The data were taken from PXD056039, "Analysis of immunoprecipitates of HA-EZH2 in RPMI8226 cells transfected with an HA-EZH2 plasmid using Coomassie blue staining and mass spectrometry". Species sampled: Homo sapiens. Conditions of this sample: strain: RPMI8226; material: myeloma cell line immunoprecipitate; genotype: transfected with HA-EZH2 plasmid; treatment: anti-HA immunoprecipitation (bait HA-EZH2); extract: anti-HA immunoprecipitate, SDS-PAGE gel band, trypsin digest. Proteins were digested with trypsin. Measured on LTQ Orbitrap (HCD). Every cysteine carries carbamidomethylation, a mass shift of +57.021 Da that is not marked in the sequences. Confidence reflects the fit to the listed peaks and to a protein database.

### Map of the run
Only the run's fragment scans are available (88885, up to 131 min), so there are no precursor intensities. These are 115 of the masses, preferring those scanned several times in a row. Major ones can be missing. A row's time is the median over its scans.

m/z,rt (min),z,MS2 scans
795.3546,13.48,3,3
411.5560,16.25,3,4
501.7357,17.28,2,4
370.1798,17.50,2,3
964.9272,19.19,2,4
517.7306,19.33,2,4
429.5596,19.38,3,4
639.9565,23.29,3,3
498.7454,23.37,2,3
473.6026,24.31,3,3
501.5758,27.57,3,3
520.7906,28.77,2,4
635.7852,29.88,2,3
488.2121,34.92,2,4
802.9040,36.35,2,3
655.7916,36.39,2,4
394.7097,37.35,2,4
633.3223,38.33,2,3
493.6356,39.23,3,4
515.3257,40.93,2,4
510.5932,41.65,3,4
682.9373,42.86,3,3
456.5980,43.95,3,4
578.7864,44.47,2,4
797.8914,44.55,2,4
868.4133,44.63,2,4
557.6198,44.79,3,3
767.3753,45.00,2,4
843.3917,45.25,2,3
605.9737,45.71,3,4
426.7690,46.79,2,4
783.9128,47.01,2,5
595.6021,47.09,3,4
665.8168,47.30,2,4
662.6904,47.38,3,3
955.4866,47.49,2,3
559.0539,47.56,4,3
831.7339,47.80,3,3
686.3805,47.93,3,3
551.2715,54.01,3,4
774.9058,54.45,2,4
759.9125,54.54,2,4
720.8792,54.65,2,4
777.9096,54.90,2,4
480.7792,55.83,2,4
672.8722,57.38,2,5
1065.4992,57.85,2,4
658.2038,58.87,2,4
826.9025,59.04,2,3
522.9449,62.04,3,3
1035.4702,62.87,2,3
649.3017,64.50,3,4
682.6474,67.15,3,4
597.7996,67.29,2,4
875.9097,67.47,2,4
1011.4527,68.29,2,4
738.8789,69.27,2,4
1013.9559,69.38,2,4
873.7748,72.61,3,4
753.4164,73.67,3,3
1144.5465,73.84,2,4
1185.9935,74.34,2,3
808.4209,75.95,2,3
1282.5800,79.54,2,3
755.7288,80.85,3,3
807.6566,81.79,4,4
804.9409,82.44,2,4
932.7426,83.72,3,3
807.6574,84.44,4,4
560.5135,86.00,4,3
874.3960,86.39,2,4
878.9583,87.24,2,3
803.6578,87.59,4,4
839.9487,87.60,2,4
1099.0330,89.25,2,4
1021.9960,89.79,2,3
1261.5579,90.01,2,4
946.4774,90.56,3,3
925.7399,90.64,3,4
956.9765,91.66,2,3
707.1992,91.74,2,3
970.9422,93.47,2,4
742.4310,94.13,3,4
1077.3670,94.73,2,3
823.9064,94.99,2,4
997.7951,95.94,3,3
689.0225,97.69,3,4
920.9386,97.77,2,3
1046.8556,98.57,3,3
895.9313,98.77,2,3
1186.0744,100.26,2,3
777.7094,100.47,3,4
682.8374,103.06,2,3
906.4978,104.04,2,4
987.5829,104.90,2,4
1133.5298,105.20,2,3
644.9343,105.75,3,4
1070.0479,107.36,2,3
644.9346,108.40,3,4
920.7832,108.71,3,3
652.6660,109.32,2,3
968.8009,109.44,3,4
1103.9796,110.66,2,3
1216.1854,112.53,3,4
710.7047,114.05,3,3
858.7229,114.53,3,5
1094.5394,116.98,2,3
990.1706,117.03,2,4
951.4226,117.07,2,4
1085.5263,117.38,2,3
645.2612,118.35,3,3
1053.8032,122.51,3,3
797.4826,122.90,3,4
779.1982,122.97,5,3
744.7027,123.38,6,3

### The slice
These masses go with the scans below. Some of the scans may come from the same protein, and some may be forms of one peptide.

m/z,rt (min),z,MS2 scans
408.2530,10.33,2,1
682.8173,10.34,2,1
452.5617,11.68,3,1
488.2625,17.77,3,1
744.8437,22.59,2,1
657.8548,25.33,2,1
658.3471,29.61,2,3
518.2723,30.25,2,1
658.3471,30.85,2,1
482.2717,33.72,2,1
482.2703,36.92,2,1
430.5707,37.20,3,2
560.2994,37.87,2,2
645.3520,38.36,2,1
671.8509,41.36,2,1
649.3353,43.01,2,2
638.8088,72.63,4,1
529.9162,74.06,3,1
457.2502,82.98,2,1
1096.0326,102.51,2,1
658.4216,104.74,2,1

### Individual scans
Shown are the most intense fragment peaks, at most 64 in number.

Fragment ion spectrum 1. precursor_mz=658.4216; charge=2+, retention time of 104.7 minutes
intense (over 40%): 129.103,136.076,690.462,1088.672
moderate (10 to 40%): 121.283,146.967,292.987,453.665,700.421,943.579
Plausible peptides:
- KVADLVGFLLLK | highly likely
Marked peaks: y1-H2O+ (129.103); y6+ (690.462); b9+ (943.579); y10+ (1088.672)

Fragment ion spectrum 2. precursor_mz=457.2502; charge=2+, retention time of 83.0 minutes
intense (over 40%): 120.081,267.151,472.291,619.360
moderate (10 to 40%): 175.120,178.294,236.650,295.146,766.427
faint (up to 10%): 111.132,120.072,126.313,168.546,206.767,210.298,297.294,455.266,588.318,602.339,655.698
Plausible peptides:
- FFFPSLR | almost certain
Marked peaks: F immonium (120.081); y1+ (175.120); y4++ (236.650); a2+ (267.151); b2+ (295.146); y4-NH3+ (455.266); y4+ (472.291); y5-NH3+ (602.339); y5+ (619.360); y6+ (766.427)

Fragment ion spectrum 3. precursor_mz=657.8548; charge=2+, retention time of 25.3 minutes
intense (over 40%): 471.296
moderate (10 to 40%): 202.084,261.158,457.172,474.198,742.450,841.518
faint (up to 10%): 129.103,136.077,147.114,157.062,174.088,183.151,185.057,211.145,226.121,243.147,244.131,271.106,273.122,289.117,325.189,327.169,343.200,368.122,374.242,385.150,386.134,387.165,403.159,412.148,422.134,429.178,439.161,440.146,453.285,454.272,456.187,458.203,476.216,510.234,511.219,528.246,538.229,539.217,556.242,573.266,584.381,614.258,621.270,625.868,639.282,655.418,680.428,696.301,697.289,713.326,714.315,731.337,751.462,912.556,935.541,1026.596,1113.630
Plausible peptides:
- SNSNAVSAIPINK | almost certain
Marked peaks: y1-H2O+ (129.103); y1+ (147.114); a2+ (174.088); internal IP-CO (183.151); b2-NH3+ (185.057); b2+ (202.084); internal IP (211.145); y2-H2O+ (243.147); y2-NH3+ (244.131); y2+ (261.158); b3-H2O+ (271.106); internal SNA (273.122); b3+ (289.117); internal PIN (325.189); y3+ (374.242); b4-H2O+ (385.150); b4-NH3+ (386.134); internal NSNA (387.165); b4+ (403.159); y4-H2O+ (453.285); y4-NH3+ (454.272); b5-H2O+ (456.187); b5-NH3+ (457.172); y4+ (471.296); b5+ (474.198); b6-NH3+ (556.242); b6+ (573.266); y5+ (584.381); y6+ (655.418); b8-H2O+ (713.326); b8-NH3+ (714.315); b8+ (731.337); y7+ (742.450); y8+ (841.518); y9+ (912.556); y10+ (1026.596); y11+ (1113.630)

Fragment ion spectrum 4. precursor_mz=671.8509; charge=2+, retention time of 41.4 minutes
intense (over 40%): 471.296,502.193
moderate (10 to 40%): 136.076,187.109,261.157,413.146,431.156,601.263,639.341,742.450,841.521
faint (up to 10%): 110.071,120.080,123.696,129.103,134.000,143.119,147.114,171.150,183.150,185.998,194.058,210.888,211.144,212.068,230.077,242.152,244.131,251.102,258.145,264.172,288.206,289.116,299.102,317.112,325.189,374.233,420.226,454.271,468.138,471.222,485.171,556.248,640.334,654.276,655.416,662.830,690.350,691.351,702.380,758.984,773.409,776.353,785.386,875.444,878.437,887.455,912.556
Compared with scan 3, this peptide measures about 27.99 Da heavier. Recurring here: scan 3's y1+, y2+, y4+, y6+, y7+, y8+ and y9+. Moved by the same mass: that scan's b2+ to 230.077, b3+ to 317.112, b4+ to 431.156, b5+ to 502.193, b6+ to 601.263.
Plausible peptides:
- [Formyl]-SNSNAVSAIPINK | highly likely
Marked peaks: y1-H2O+ (129.103); y1+ (147.114); internal IP-CO (183.150); internal VS (187.109); internal IP (211.144); b2-H2O+ (212.068); b2+ (230.077); y2-NH3+ (244.131); internal AVS (258.145); y2+ (261.157); a3+ (289.116); b3-H2O+ (299.102); b3+ (317.112); internal PIN (325.189); b4-H2O+ (413.146); b4+ (431.156); y4-NH3+ (454.271); y4+ (471.296); b5-NH3+ (485.171); b5+ (502.193); b6+ (601.263); y6+ (655.416); y7+ (742.450); y8+ (841.521); y9+ (912.556)

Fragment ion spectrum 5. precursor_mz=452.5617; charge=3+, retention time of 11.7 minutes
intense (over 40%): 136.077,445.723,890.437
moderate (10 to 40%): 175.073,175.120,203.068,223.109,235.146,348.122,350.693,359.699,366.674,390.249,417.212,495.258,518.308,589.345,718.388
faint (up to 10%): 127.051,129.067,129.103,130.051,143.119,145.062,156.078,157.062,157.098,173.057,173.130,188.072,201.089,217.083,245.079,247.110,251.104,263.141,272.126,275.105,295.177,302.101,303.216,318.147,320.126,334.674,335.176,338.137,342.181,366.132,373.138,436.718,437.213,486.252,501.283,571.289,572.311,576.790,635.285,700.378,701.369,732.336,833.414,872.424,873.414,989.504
Plausible peptides: no reliable match

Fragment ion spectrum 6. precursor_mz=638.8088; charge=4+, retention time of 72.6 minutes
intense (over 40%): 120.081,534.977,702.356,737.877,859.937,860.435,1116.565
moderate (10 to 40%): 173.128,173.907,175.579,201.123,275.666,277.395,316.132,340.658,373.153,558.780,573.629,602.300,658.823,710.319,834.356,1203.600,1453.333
Plausible peptides:
- EGFGLSENPFASLSPDEQKDEKK | about even
Marked peaks: F immonium (120.081); internal LS-CO (173.128); internal LS (201.123); b3-H2O+ (316.132); b4-H2O+ (373.153); y9++ (558.780); y15+++ (573.629); y10++ (602.300); y12++ (702.356); y13++ (737.877); b8+ (834.356); y15++ (859.937); y15++ isotope (860.435); y9+ (1116.565); y10+ (1203.600)

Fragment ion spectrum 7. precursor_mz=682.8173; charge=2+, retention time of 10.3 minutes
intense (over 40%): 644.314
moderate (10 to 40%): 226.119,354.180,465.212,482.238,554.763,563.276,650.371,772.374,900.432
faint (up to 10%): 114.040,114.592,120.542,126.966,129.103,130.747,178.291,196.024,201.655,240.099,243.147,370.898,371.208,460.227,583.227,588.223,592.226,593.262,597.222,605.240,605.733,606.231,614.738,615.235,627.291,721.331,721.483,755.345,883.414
Plausible peptides:
- [Gln->pyro-Glu]-QQPQQQPSGNNR | almost certain
Marked peaks: internal QP (226.119); b2+ (240.099); internal QPQ (354.180); y4+ (460.227); b4+ (465.212); internal QPQQ (482.238); y10-NH3++ (554.763); y10++ (563.276); y6-NH3+ (627.291); y6+ (644.314); b6+ (721.331); y7-NH3+ (755.345); y7+ (772.374); y8-NH3+ (883.414); y8+ (900.432)

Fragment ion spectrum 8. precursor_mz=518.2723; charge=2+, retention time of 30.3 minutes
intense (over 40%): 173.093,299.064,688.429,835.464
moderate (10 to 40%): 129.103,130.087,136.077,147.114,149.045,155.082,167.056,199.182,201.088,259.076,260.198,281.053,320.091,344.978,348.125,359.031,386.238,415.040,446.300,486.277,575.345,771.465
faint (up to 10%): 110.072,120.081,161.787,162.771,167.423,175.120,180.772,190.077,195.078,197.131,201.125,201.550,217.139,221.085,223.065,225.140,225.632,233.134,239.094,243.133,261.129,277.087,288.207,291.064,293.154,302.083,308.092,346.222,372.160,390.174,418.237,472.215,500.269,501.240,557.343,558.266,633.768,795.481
Plausible peptides:
- AEM[Oxidation]LESVIK | almost certain
Marked peaks: y1-H2O+ (129.103); y1-NH3+ (130.087); y1+ (147.114); a2+ (173.093); b2+ (201.088); y2+ (260.198); b3+ (348.125); internal EM[Oxidation]L-H2O (372.160); y7-CH4SO++ (386.238); internal EM[Oxidation]L (390.174); y7++ (418.237); y4+ (446.300); precursor-CH4SO++ (486.277); y5+ (575.345); y6+ (688.429); y7-CH4SO+ (771.465); y7+ (835.464)

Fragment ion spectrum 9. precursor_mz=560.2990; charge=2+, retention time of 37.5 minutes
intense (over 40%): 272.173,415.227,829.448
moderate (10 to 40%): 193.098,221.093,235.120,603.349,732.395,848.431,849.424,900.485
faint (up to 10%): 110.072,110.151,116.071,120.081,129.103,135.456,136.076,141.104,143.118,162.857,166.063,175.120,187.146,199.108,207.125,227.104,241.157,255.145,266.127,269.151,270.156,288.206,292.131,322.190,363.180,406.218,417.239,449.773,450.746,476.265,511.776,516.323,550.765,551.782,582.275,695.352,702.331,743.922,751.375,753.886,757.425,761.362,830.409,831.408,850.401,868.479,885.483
Plausible peptides:
- PHQLSGLDPR | almost certain
Marked peaks: H immonium (110.072); y1+ (175.120); a2+ (207.125); b2+ (235.120); y2-NH3+ (255.145); y5-H2O++ (270.156); y2+ (272.173); b3+ (363.180); b4+ (476.265); y9++ (511.776); y7+ (757.425); b8-NH3+ (831.408); b8+ (848.431); y8+ (885.483)

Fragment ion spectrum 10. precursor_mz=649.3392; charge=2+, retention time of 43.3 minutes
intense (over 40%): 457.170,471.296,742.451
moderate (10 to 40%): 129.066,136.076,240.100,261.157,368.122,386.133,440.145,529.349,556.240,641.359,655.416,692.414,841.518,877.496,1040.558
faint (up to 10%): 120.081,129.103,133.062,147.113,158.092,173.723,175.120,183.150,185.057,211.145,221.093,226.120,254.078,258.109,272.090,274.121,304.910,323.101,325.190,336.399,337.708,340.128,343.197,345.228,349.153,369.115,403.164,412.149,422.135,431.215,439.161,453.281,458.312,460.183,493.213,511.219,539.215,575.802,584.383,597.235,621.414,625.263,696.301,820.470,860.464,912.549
Relative to scan 3, this peptide measures about 17.03 Da lighter. The peaks in common include scan 3's y1+, y2+, y4+, y5+, y6+, y7+, y8+ and y9+. Moved by the same mass: that scan's b2+ to 185.057, b3+ to 272.090, b4+ to 386.133, b5+ to 457.170, b6+ to 556.240.
Plausible peptides:
- SN[Ammonia-loss]SNAVSAIPINK | more likely than not
Marked peaks: y1-H2O+ (129.103); y1+ (147.113); internal IP-CO (183.150); b2+ (185.057); internal IP (211.145); b3-H2O+ (254.078); y2+ (261.157); b3+ (272.090); internal PIN (325.190); b4-H2O+ (368.122); b4+ (386.133); b5-H2O+ (439.161); b5-NH3+ (440.145); b5+ (457.170); y4+ (471.296); b6-NH3+ (539.215); b6+ (556.240); y5+ (584.383); b7-H2O+ (625.263); y6+ (655.416); b8-H2O+ (696.301); y7+ (742.451); y8+ (841.518); y9+ (912.549)

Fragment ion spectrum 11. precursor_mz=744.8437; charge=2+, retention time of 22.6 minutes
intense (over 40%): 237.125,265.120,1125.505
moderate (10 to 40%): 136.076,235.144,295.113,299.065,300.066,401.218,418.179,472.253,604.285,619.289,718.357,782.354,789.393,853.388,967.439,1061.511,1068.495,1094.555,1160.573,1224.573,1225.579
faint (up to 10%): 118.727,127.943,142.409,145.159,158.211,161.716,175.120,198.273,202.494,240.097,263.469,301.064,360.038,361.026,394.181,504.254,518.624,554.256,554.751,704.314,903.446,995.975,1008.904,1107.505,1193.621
Plausible peptides:
- TYVGTNAYM[Oxidation]APER | almost certain
Marked peaks: Y immonium (136.076); y1+ (175.120); a2+ (237.125); b2+ (265.120); y3+ (401.218); y4+ (472.253); b5-H2O+ (504.254); y10-H2O++ (554.256); y10-NH3++ (554.751); y11-NH3++ (604.285); y5+ (619.289); y6-CH4SO+ (718.357); y6+ (782.354); y7-CH4SO+ (789.393); y7+ (853.388); y8+ (967.439); y10-CH4SO+ (1061.511); y9+ (1068.495); y10-H2O+ (1107.505); y10+ (1125.505); y11-CH4SO+ (1160.573); y11+ (1224.573); y11+ isotope (1225.579)

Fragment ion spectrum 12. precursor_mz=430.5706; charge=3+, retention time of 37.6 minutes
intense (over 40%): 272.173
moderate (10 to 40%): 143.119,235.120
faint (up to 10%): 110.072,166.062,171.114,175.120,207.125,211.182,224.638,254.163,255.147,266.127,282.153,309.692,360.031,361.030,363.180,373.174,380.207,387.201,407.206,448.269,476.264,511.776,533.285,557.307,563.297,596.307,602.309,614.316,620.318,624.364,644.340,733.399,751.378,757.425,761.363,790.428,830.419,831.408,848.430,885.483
Against scan 9, the neutral mass is about 170.11 Da heavier. Recurring here: scan 9's y1+, y2+, y7+, y8+ and y9++. Shifted by that mass: scan 9's b3+ to 533.285 (b5+ here).
Plausible peptides:
- GLPHQLSGLDPR | almost certain
Marked peaks: H immonium (110.072); a2+ (143.119); b2+ (171.114); y1+ (175.120); internal PH-CO (207.125); internal PH (235.120); y2-H2O+ (254.163); y2-NH3+ (255.147); internal HQ (266.127); y2+ (272.173); internal PHQ (363.180); internal SGLD (373.174); y3+ (387.201); internal LPHQ (476.264); y9++ (511.776); b5+ (533.285); y5+ (557.307); internal PHQLS (563.297); internal PHQLSG (620.318); y6+ (644.340); b7+ (733.399); y7+ (757.425); b8+ (790.428); y8+ (885.483)

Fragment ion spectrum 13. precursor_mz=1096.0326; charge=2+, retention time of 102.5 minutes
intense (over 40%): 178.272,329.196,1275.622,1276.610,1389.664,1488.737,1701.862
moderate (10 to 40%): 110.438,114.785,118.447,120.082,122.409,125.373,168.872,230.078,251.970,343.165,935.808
Plausible peptides:
- DNLFGGVVNPNE[Methyl]VFCSVPGR | less likely
Marked peaks: F immonium (120.082); b2+ (230.078); y3+ (329.196); b3+ (343.165); y11+ (1275.622); y12+ (1389.664); y13+ (1488.737); y16+ (1701.862)

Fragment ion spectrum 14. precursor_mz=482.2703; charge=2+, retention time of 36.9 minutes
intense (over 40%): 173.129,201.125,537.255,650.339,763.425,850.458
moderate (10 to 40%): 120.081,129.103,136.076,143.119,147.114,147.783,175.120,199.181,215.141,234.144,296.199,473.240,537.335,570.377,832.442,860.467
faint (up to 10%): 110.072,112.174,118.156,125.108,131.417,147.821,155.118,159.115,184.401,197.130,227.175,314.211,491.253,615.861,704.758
Plausible peptides:
- LSLLS[Formyl]STSK | less likely
- LSLLSS[Formyl]TSK | less likely
- LSLLSST[Formyl]SK | less likely
- LSLLSSTS[Formyl]K | less likely
The doubt is over which residue is modified.
Marked peaks (best match): y1-H2O+ (129.103); y1+ (147.114); a2+ (173.129); internal LL-CO (199.181); b2+ (201.125); internal LL (227.175); y2+ (234.144); b3-H2O+ (296.199); b3+ (314.211); y5+ (537.255); y6+ (650.339); y7+ (763.425); y8-H2O+ (832.442); y8+ (850.458)

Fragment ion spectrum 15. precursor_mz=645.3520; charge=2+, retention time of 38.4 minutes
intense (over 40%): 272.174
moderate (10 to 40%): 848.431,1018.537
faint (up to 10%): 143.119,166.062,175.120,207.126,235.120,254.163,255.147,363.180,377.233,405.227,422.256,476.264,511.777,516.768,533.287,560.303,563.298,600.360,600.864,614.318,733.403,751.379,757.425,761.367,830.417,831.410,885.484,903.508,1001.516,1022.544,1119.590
The same neutral mass as scan 12, in a different charge state. Shared peaks include that scan's b5+, b7+, y1+, y2+, y7+, y8+ and y9++.
Plausible peptides:
- GLPHQLSGLDPR | almost certain
Marked peaks: a2+ (143.119); y1+ (175.120); internal PH-CO (207.126); internal PH (235.120); y2-H2O+ (254.163); y2-NH3+ (255.147); y2+ (272.174); internal PHQ (363.180); a4+ (377.233); b4+ (405.227); internal LPHQ (476.264); y9++ (511.777); b5+ (533.287); y10++ (560.303); internal PHQLS (563.298); b7+ (733.403); y7+ (757.425); y8+ (885.484); b9+ (903.508); b10-NH3+ (1001.516); b10+ (1018.537); y9+ (1022.544); y10+ (1119.590)

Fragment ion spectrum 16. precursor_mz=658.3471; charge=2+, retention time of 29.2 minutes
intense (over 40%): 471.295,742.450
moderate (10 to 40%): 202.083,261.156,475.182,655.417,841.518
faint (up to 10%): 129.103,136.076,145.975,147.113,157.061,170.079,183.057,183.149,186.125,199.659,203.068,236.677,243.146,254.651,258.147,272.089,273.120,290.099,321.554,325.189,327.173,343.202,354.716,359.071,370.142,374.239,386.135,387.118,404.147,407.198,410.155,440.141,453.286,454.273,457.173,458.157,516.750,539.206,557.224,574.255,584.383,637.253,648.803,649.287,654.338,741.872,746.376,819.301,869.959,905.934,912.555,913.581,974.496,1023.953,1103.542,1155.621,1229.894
Against scan 3, this peptide measures about 0.98 Da heavier. Recurring here: scan 3's y2+, y3+, y4+, y5+, y6+, y7+, y8+ and y9+. Moved by the same mass: that scan's b2+ to 203.068, b3+ to 290.099, b4+ to 404.147, b5+ to 475.182, b6+ to 574.255.
Plausible peptides:
- SN[Deamidated]SNAVSAIPINK | almost certain
Marked peaks: y1-H2O+ (129.103); y1+ (147.113); internal SN (202.083); b2+ (203.068); y2-H2O+ (243.146); internal AVS (258.147); y2+ (261.156); b3-H2O+ (272.089); internal SNA (273.120); b3+ (290.099); internal PIN (325.189); y3+ (374.239); b4-H2O+ (386.135); b4-NH3+ (387.118); b4+ (404.147); y4-H2O+ (453.286); y4-NH3+ (454.273); b5-H2O+ (457.173); b5-NH3+ (458.157); y4+ (471.295); b5+ (475.182); b6-NH3+ (557.224); b6+ (574.255); y5+ (584.383); y6+ (655.417); y7+ (742.450); y8+ (841.518); y9+ (912.555)

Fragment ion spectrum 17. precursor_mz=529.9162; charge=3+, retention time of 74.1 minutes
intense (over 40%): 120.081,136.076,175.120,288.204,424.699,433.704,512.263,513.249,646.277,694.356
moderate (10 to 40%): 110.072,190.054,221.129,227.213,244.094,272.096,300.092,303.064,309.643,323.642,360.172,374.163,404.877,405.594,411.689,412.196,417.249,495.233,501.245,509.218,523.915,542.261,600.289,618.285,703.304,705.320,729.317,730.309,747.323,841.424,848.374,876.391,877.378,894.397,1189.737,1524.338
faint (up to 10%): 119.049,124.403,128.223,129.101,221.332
Plausible peptides:
- KGMWS[Formyl]EGNGSHTIR | less likely
- [Formyl]-KGMWSEGNGSHTIR | less likely
The doubt is over which residue is modified.
Marked peaks (best match): H immonium (110.072); y1+ (175.120); y2+ (288.204); b5++ (309.643); b6++ (374.163); precursor-H2O+++ (523.915); b5+ (618.285); b6-H2O+ (729.317); y13++ (730.309); b6+ (747.323); y8+ (841.424)

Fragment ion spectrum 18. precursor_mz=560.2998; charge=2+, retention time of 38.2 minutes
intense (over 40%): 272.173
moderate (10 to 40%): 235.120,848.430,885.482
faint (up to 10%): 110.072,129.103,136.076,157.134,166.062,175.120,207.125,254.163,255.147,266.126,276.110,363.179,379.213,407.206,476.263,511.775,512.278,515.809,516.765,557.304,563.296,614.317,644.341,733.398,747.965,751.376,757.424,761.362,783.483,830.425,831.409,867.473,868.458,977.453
The same precursor as scan 9. The peaks in common include that scan's b3+, b4+, b8+, y1+, y2+, y7+, y8+ and y9++.
Plausible peptides:
- PHQLSGLDPR | almost certain
Marked peaks: H immonium (110.072); y1+ (175.120); a2+ (207.125); b2+ (235.120); y2-H2O+ (254.163); y2-NH3+ (255.147); internal HQ (266.126); y2+ (272.173); b3+ (363.179); y7++ (379.213); b4+ (476.263); y9++ (511.775); y9++ isotope (512.278); y5+ (557.304); b5+ (563.296); y6+ (644.341); b7+ (733.398); y7+ (757.424); b8-H2O+ (830.425); b8-NH3+ (831.409); b8+ (848.430); y8-H2O+ (867.473); y8-NH3+ (868.458); y8+ (885.482)

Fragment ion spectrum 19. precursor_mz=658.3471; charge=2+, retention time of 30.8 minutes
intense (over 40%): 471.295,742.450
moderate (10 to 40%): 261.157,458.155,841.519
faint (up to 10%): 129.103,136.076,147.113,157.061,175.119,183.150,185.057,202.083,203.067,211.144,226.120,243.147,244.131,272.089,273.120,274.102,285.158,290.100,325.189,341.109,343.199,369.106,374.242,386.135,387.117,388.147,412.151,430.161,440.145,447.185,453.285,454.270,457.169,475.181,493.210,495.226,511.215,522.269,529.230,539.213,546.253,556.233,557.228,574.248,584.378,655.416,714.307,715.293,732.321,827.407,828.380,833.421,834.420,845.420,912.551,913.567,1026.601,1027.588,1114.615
The same precursor as scan 16, but 2 min later. The peaks in common include that scan's y2+, y3+, y4+, y5+, y6+, y7+, y8+ and y9+.
Plausible peptides:
- SN[Deamidated]SNAVSAIPINK | more likely than not
Marked peaks: y1-H2O+ (129.103); y1+ (147.113); internal IP-CO (183.150); b2-H2O+ (185.057); internal SN (202.083); b2+ (203.067); internal IP (211.144); y2-H2O+ (243.147); y2-NH3+ (244.131); y2+ (261.157); b3-H2O+ (272.089); internal SNA (273.120); internal NAV (285.158); b3+ (290.100); internal PIN (325.189); y3+ (374.242); b4-H2O+ (386.135); b4-NH3+ (387.117); internal N[Deamidated]SNA (388.147); a5+ (447.185); y4-H2O+ (453.285); y4-NH3+ (454.270); b5-H2O+ (457.169); b5-NH3+ (458.155); y4+ (471.295); b5+ (475.181); a6+ (546.253); b6-H2O+ (556.233); b6-NH3+ (557.228); b6+ (574.248); y5+ (584.378); y6+ (655.416); b8-H2O+ (714.307); b8-NH3+ (715.293); b8+ (732.321); y7+ (742.450); b9-NH3+ (828.380); y8+ (841.519); y9+ (912.551); y10+ (1026.601)

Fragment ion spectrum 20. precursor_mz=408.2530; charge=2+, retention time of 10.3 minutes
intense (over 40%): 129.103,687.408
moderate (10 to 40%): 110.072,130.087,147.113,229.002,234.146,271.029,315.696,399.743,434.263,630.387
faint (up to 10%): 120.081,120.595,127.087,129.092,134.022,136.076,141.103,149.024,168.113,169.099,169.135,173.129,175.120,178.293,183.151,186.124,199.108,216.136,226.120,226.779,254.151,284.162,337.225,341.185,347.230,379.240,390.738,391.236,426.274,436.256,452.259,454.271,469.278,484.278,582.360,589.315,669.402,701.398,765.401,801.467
Plausible peptides:
- KGPVSLSK | almost certain
Marked peaks: y1-H2O+ (129.103); y1-NH3+ (130.087); y1+ (147.113); b2-H2O+ (168.113); b2-NH3+ (169.099); b2+ (186.124); y2-H2O+ (216.136); y2+ (234.146); internal GPV (254.151); internal PVS (284.162); y6++ (315.696); internal GPVS (341.185); y3+ (347.230); precursor-NH3++ (399.743); y4+ (434.263); b5+ (469.278); internal PVSLS (484.278); b6+ (582.360); y6+ (630.387); b7+ (669.402); y7+ (687.408)

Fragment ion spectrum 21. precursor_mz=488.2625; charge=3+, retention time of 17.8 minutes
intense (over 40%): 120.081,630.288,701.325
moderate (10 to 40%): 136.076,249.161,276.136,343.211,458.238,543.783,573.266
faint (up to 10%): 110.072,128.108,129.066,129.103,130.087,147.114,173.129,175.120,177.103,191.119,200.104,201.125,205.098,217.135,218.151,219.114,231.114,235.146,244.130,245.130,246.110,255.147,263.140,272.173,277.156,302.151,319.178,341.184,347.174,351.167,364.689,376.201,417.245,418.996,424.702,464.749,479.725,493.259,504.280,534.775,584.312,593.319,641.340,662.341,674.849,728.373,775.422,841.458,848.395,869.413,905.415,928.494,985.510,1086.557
Plausible peptides:
- IPLPTAM[Oxidation]TSGSKSR via the M+1 peak | less likely
Marked peaks: y1+ (175.120); y2-NH3+ (245.130); y13++ (674.849); b8+ (841.458); y8+ (869.413); b9+ (928.494); b10+ (985.510)

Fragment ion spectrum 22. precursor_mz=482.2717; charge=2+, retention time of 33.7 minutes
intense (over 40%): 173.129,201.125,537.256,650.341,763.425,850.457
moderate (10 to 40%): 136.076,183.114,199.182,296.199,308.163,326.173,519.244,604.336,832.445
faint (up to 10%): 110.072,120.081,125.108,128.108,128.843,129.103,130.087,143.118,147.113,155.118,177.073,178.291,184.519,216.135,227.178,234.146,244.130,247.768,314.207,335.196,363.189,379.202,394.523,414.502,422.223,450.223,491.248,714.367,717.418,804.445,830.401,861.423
Plausible peptides:
- LSLLSS[Formyl]TSK | about even
- LSLLSST[Formyl]SK | less likely
- LSLLS[Formyl]STSK | less likely
The doubt is over which residue is modified.
Marked peaks (best match): y1-H2O+ (129.103); y1-NH3+ (130.087); y1+ (147.113); a2+ (173.129); b2-H2O+ (183.114); internal LL-CO (199.182); b2+ (201.125); y2-H2O+ (216.135); internal LL (227.178); y2+ (234.146); b3-H2O+ (296.199); b3+ (314.207); y3+ (335.196); y4+ (450.223); y5-H2O+ (519.244); y5+ (537.256); y6+ (650.341); y7+ (763.425); y8-H2O+ (832.445); y8+ (850.457)

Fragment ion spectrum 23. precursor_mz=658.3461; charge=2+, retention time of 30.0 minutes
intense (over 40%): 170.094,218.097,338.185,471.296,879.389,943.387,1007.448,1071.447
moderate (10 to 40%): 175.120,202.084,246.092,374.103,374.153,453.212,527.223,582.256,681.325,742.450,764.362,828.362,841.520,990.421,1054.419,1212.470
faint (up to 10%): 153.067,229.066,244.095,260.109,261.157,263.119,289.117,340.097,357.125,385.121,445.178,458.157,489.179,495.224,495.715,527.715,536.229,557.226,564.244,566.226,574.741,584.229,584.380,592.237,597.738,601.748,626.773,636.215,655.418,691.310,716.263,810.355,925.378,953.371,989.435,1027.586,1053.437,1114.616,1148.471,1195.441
Same precursor as scan 16. A modification may sit on another residue here, which would move the fragments between the two sites. Shared peaks include that scan's y2+, y4+, y5+, y6+, y7+ and y8+.
Plausible peptides:
- SNSN[Deamidated]AVSAIPINK | highly likely
Marked peaks: b2+ (202.084); y2+ (261.157); b3+ (289.117); b5-NH3+ (458.157); y4+ (471.296); b6-NH3+ (557.226); y5+ (584.380); y6+ (655.418); y7+ (742.450); y8+ (841.520); y10+ (1027.586); y11+ (1114.616)

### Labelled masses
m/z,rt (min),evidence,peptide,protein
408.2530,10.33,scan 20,KGPVSLSK,TFAP2A
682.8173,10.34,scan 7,[Gln->pyro-Glu]-QQPQQQPSGNNR,NUP42
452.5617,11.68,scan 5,unknown,-
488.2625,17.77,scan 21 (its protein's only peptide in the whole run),IPLPTAM[Oxidation]TSGSKSR via the M+1 peak (only a guess),"TMEM131, if the peptide is right (rests on one peptide)"
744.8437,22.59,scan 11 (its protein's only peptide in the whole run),TYVGTNAYM[Oxidation]APER,MAP2K5 (rests on one peptide)
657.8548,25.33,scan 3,SNSNAVSAIPINK,TFAP2A
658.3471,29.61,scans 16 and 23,SN[Deamidated]SNAVSAIPINK,TFAP2A
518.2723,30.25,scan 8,AEM[Oxidation]LESVIK,MAGEA1 (or a close relative)
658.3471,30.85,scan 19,SN[Deamidated]SNAVSAIPINK (uncertain),"TFAP2A, if the peptide is right"
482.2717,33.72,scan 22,LSLLSS[Formyl]TSK (site uncertain),TFAP2A (or a close relative)
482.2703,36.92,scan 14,LSLLS[Formyl]STSK (site uncertain),TFAP2A (or a close relative)
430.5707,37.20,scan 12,GLPHQLSGLDPR,TFAP2A
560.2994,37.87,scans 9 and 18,PHQLSGLDPR,TFAP2A
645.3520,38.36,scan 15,GLPHQLSGLDPR,TFAP2A
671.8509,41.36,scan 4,[Formyl]-SNSNAVSAIPINK,TFAP2A
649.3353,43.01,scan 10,SN[Ammonia-loss]SNAVSAIPINK (uncertain),"TFAP2A, if the peptide is right"
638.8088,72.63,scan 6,EGFGLSENPFASLSPDEQKDEKK (uncertain),"NUP42, if the peptide is right"
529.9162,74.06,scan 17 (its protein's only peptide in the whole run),KGMWS[Formyl]EGNGSHTIR (only a guess),"SND1, if the peptide is right (rests on one peptide)"
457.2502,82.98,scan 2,FFFPSLR,MAGEA1
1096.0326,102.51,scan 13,DNLFGGVVNPNE[Methyl]VFCSVPGR (only a guess),"TFAP2A, if the peptide is right"
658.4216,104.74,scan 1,KVADLVGFLLLK,MAGEA1

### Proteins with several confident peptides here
- Scans 1, 2 and 8: 3 peptides of Melanoma-associated antigen 1 (MAGEA1, P43355). These scans cover residues 105-116, 126-134 and 292-298 of its 309 residues. 1 of the peptides could also come from a close relative.
- Scans 3, 4, 9, 12, 14, 15, 16, 18, 20, 22 and 23: 5 peptides of Transcription factor AP-2-alpha (TFAP2A, P05549). These scans cover residues 113-124, 177-197 and 218-226 of its 437 residues. 1 of the peptides could also come from a close relative. Scans 10, 13 and 19 may belong here too.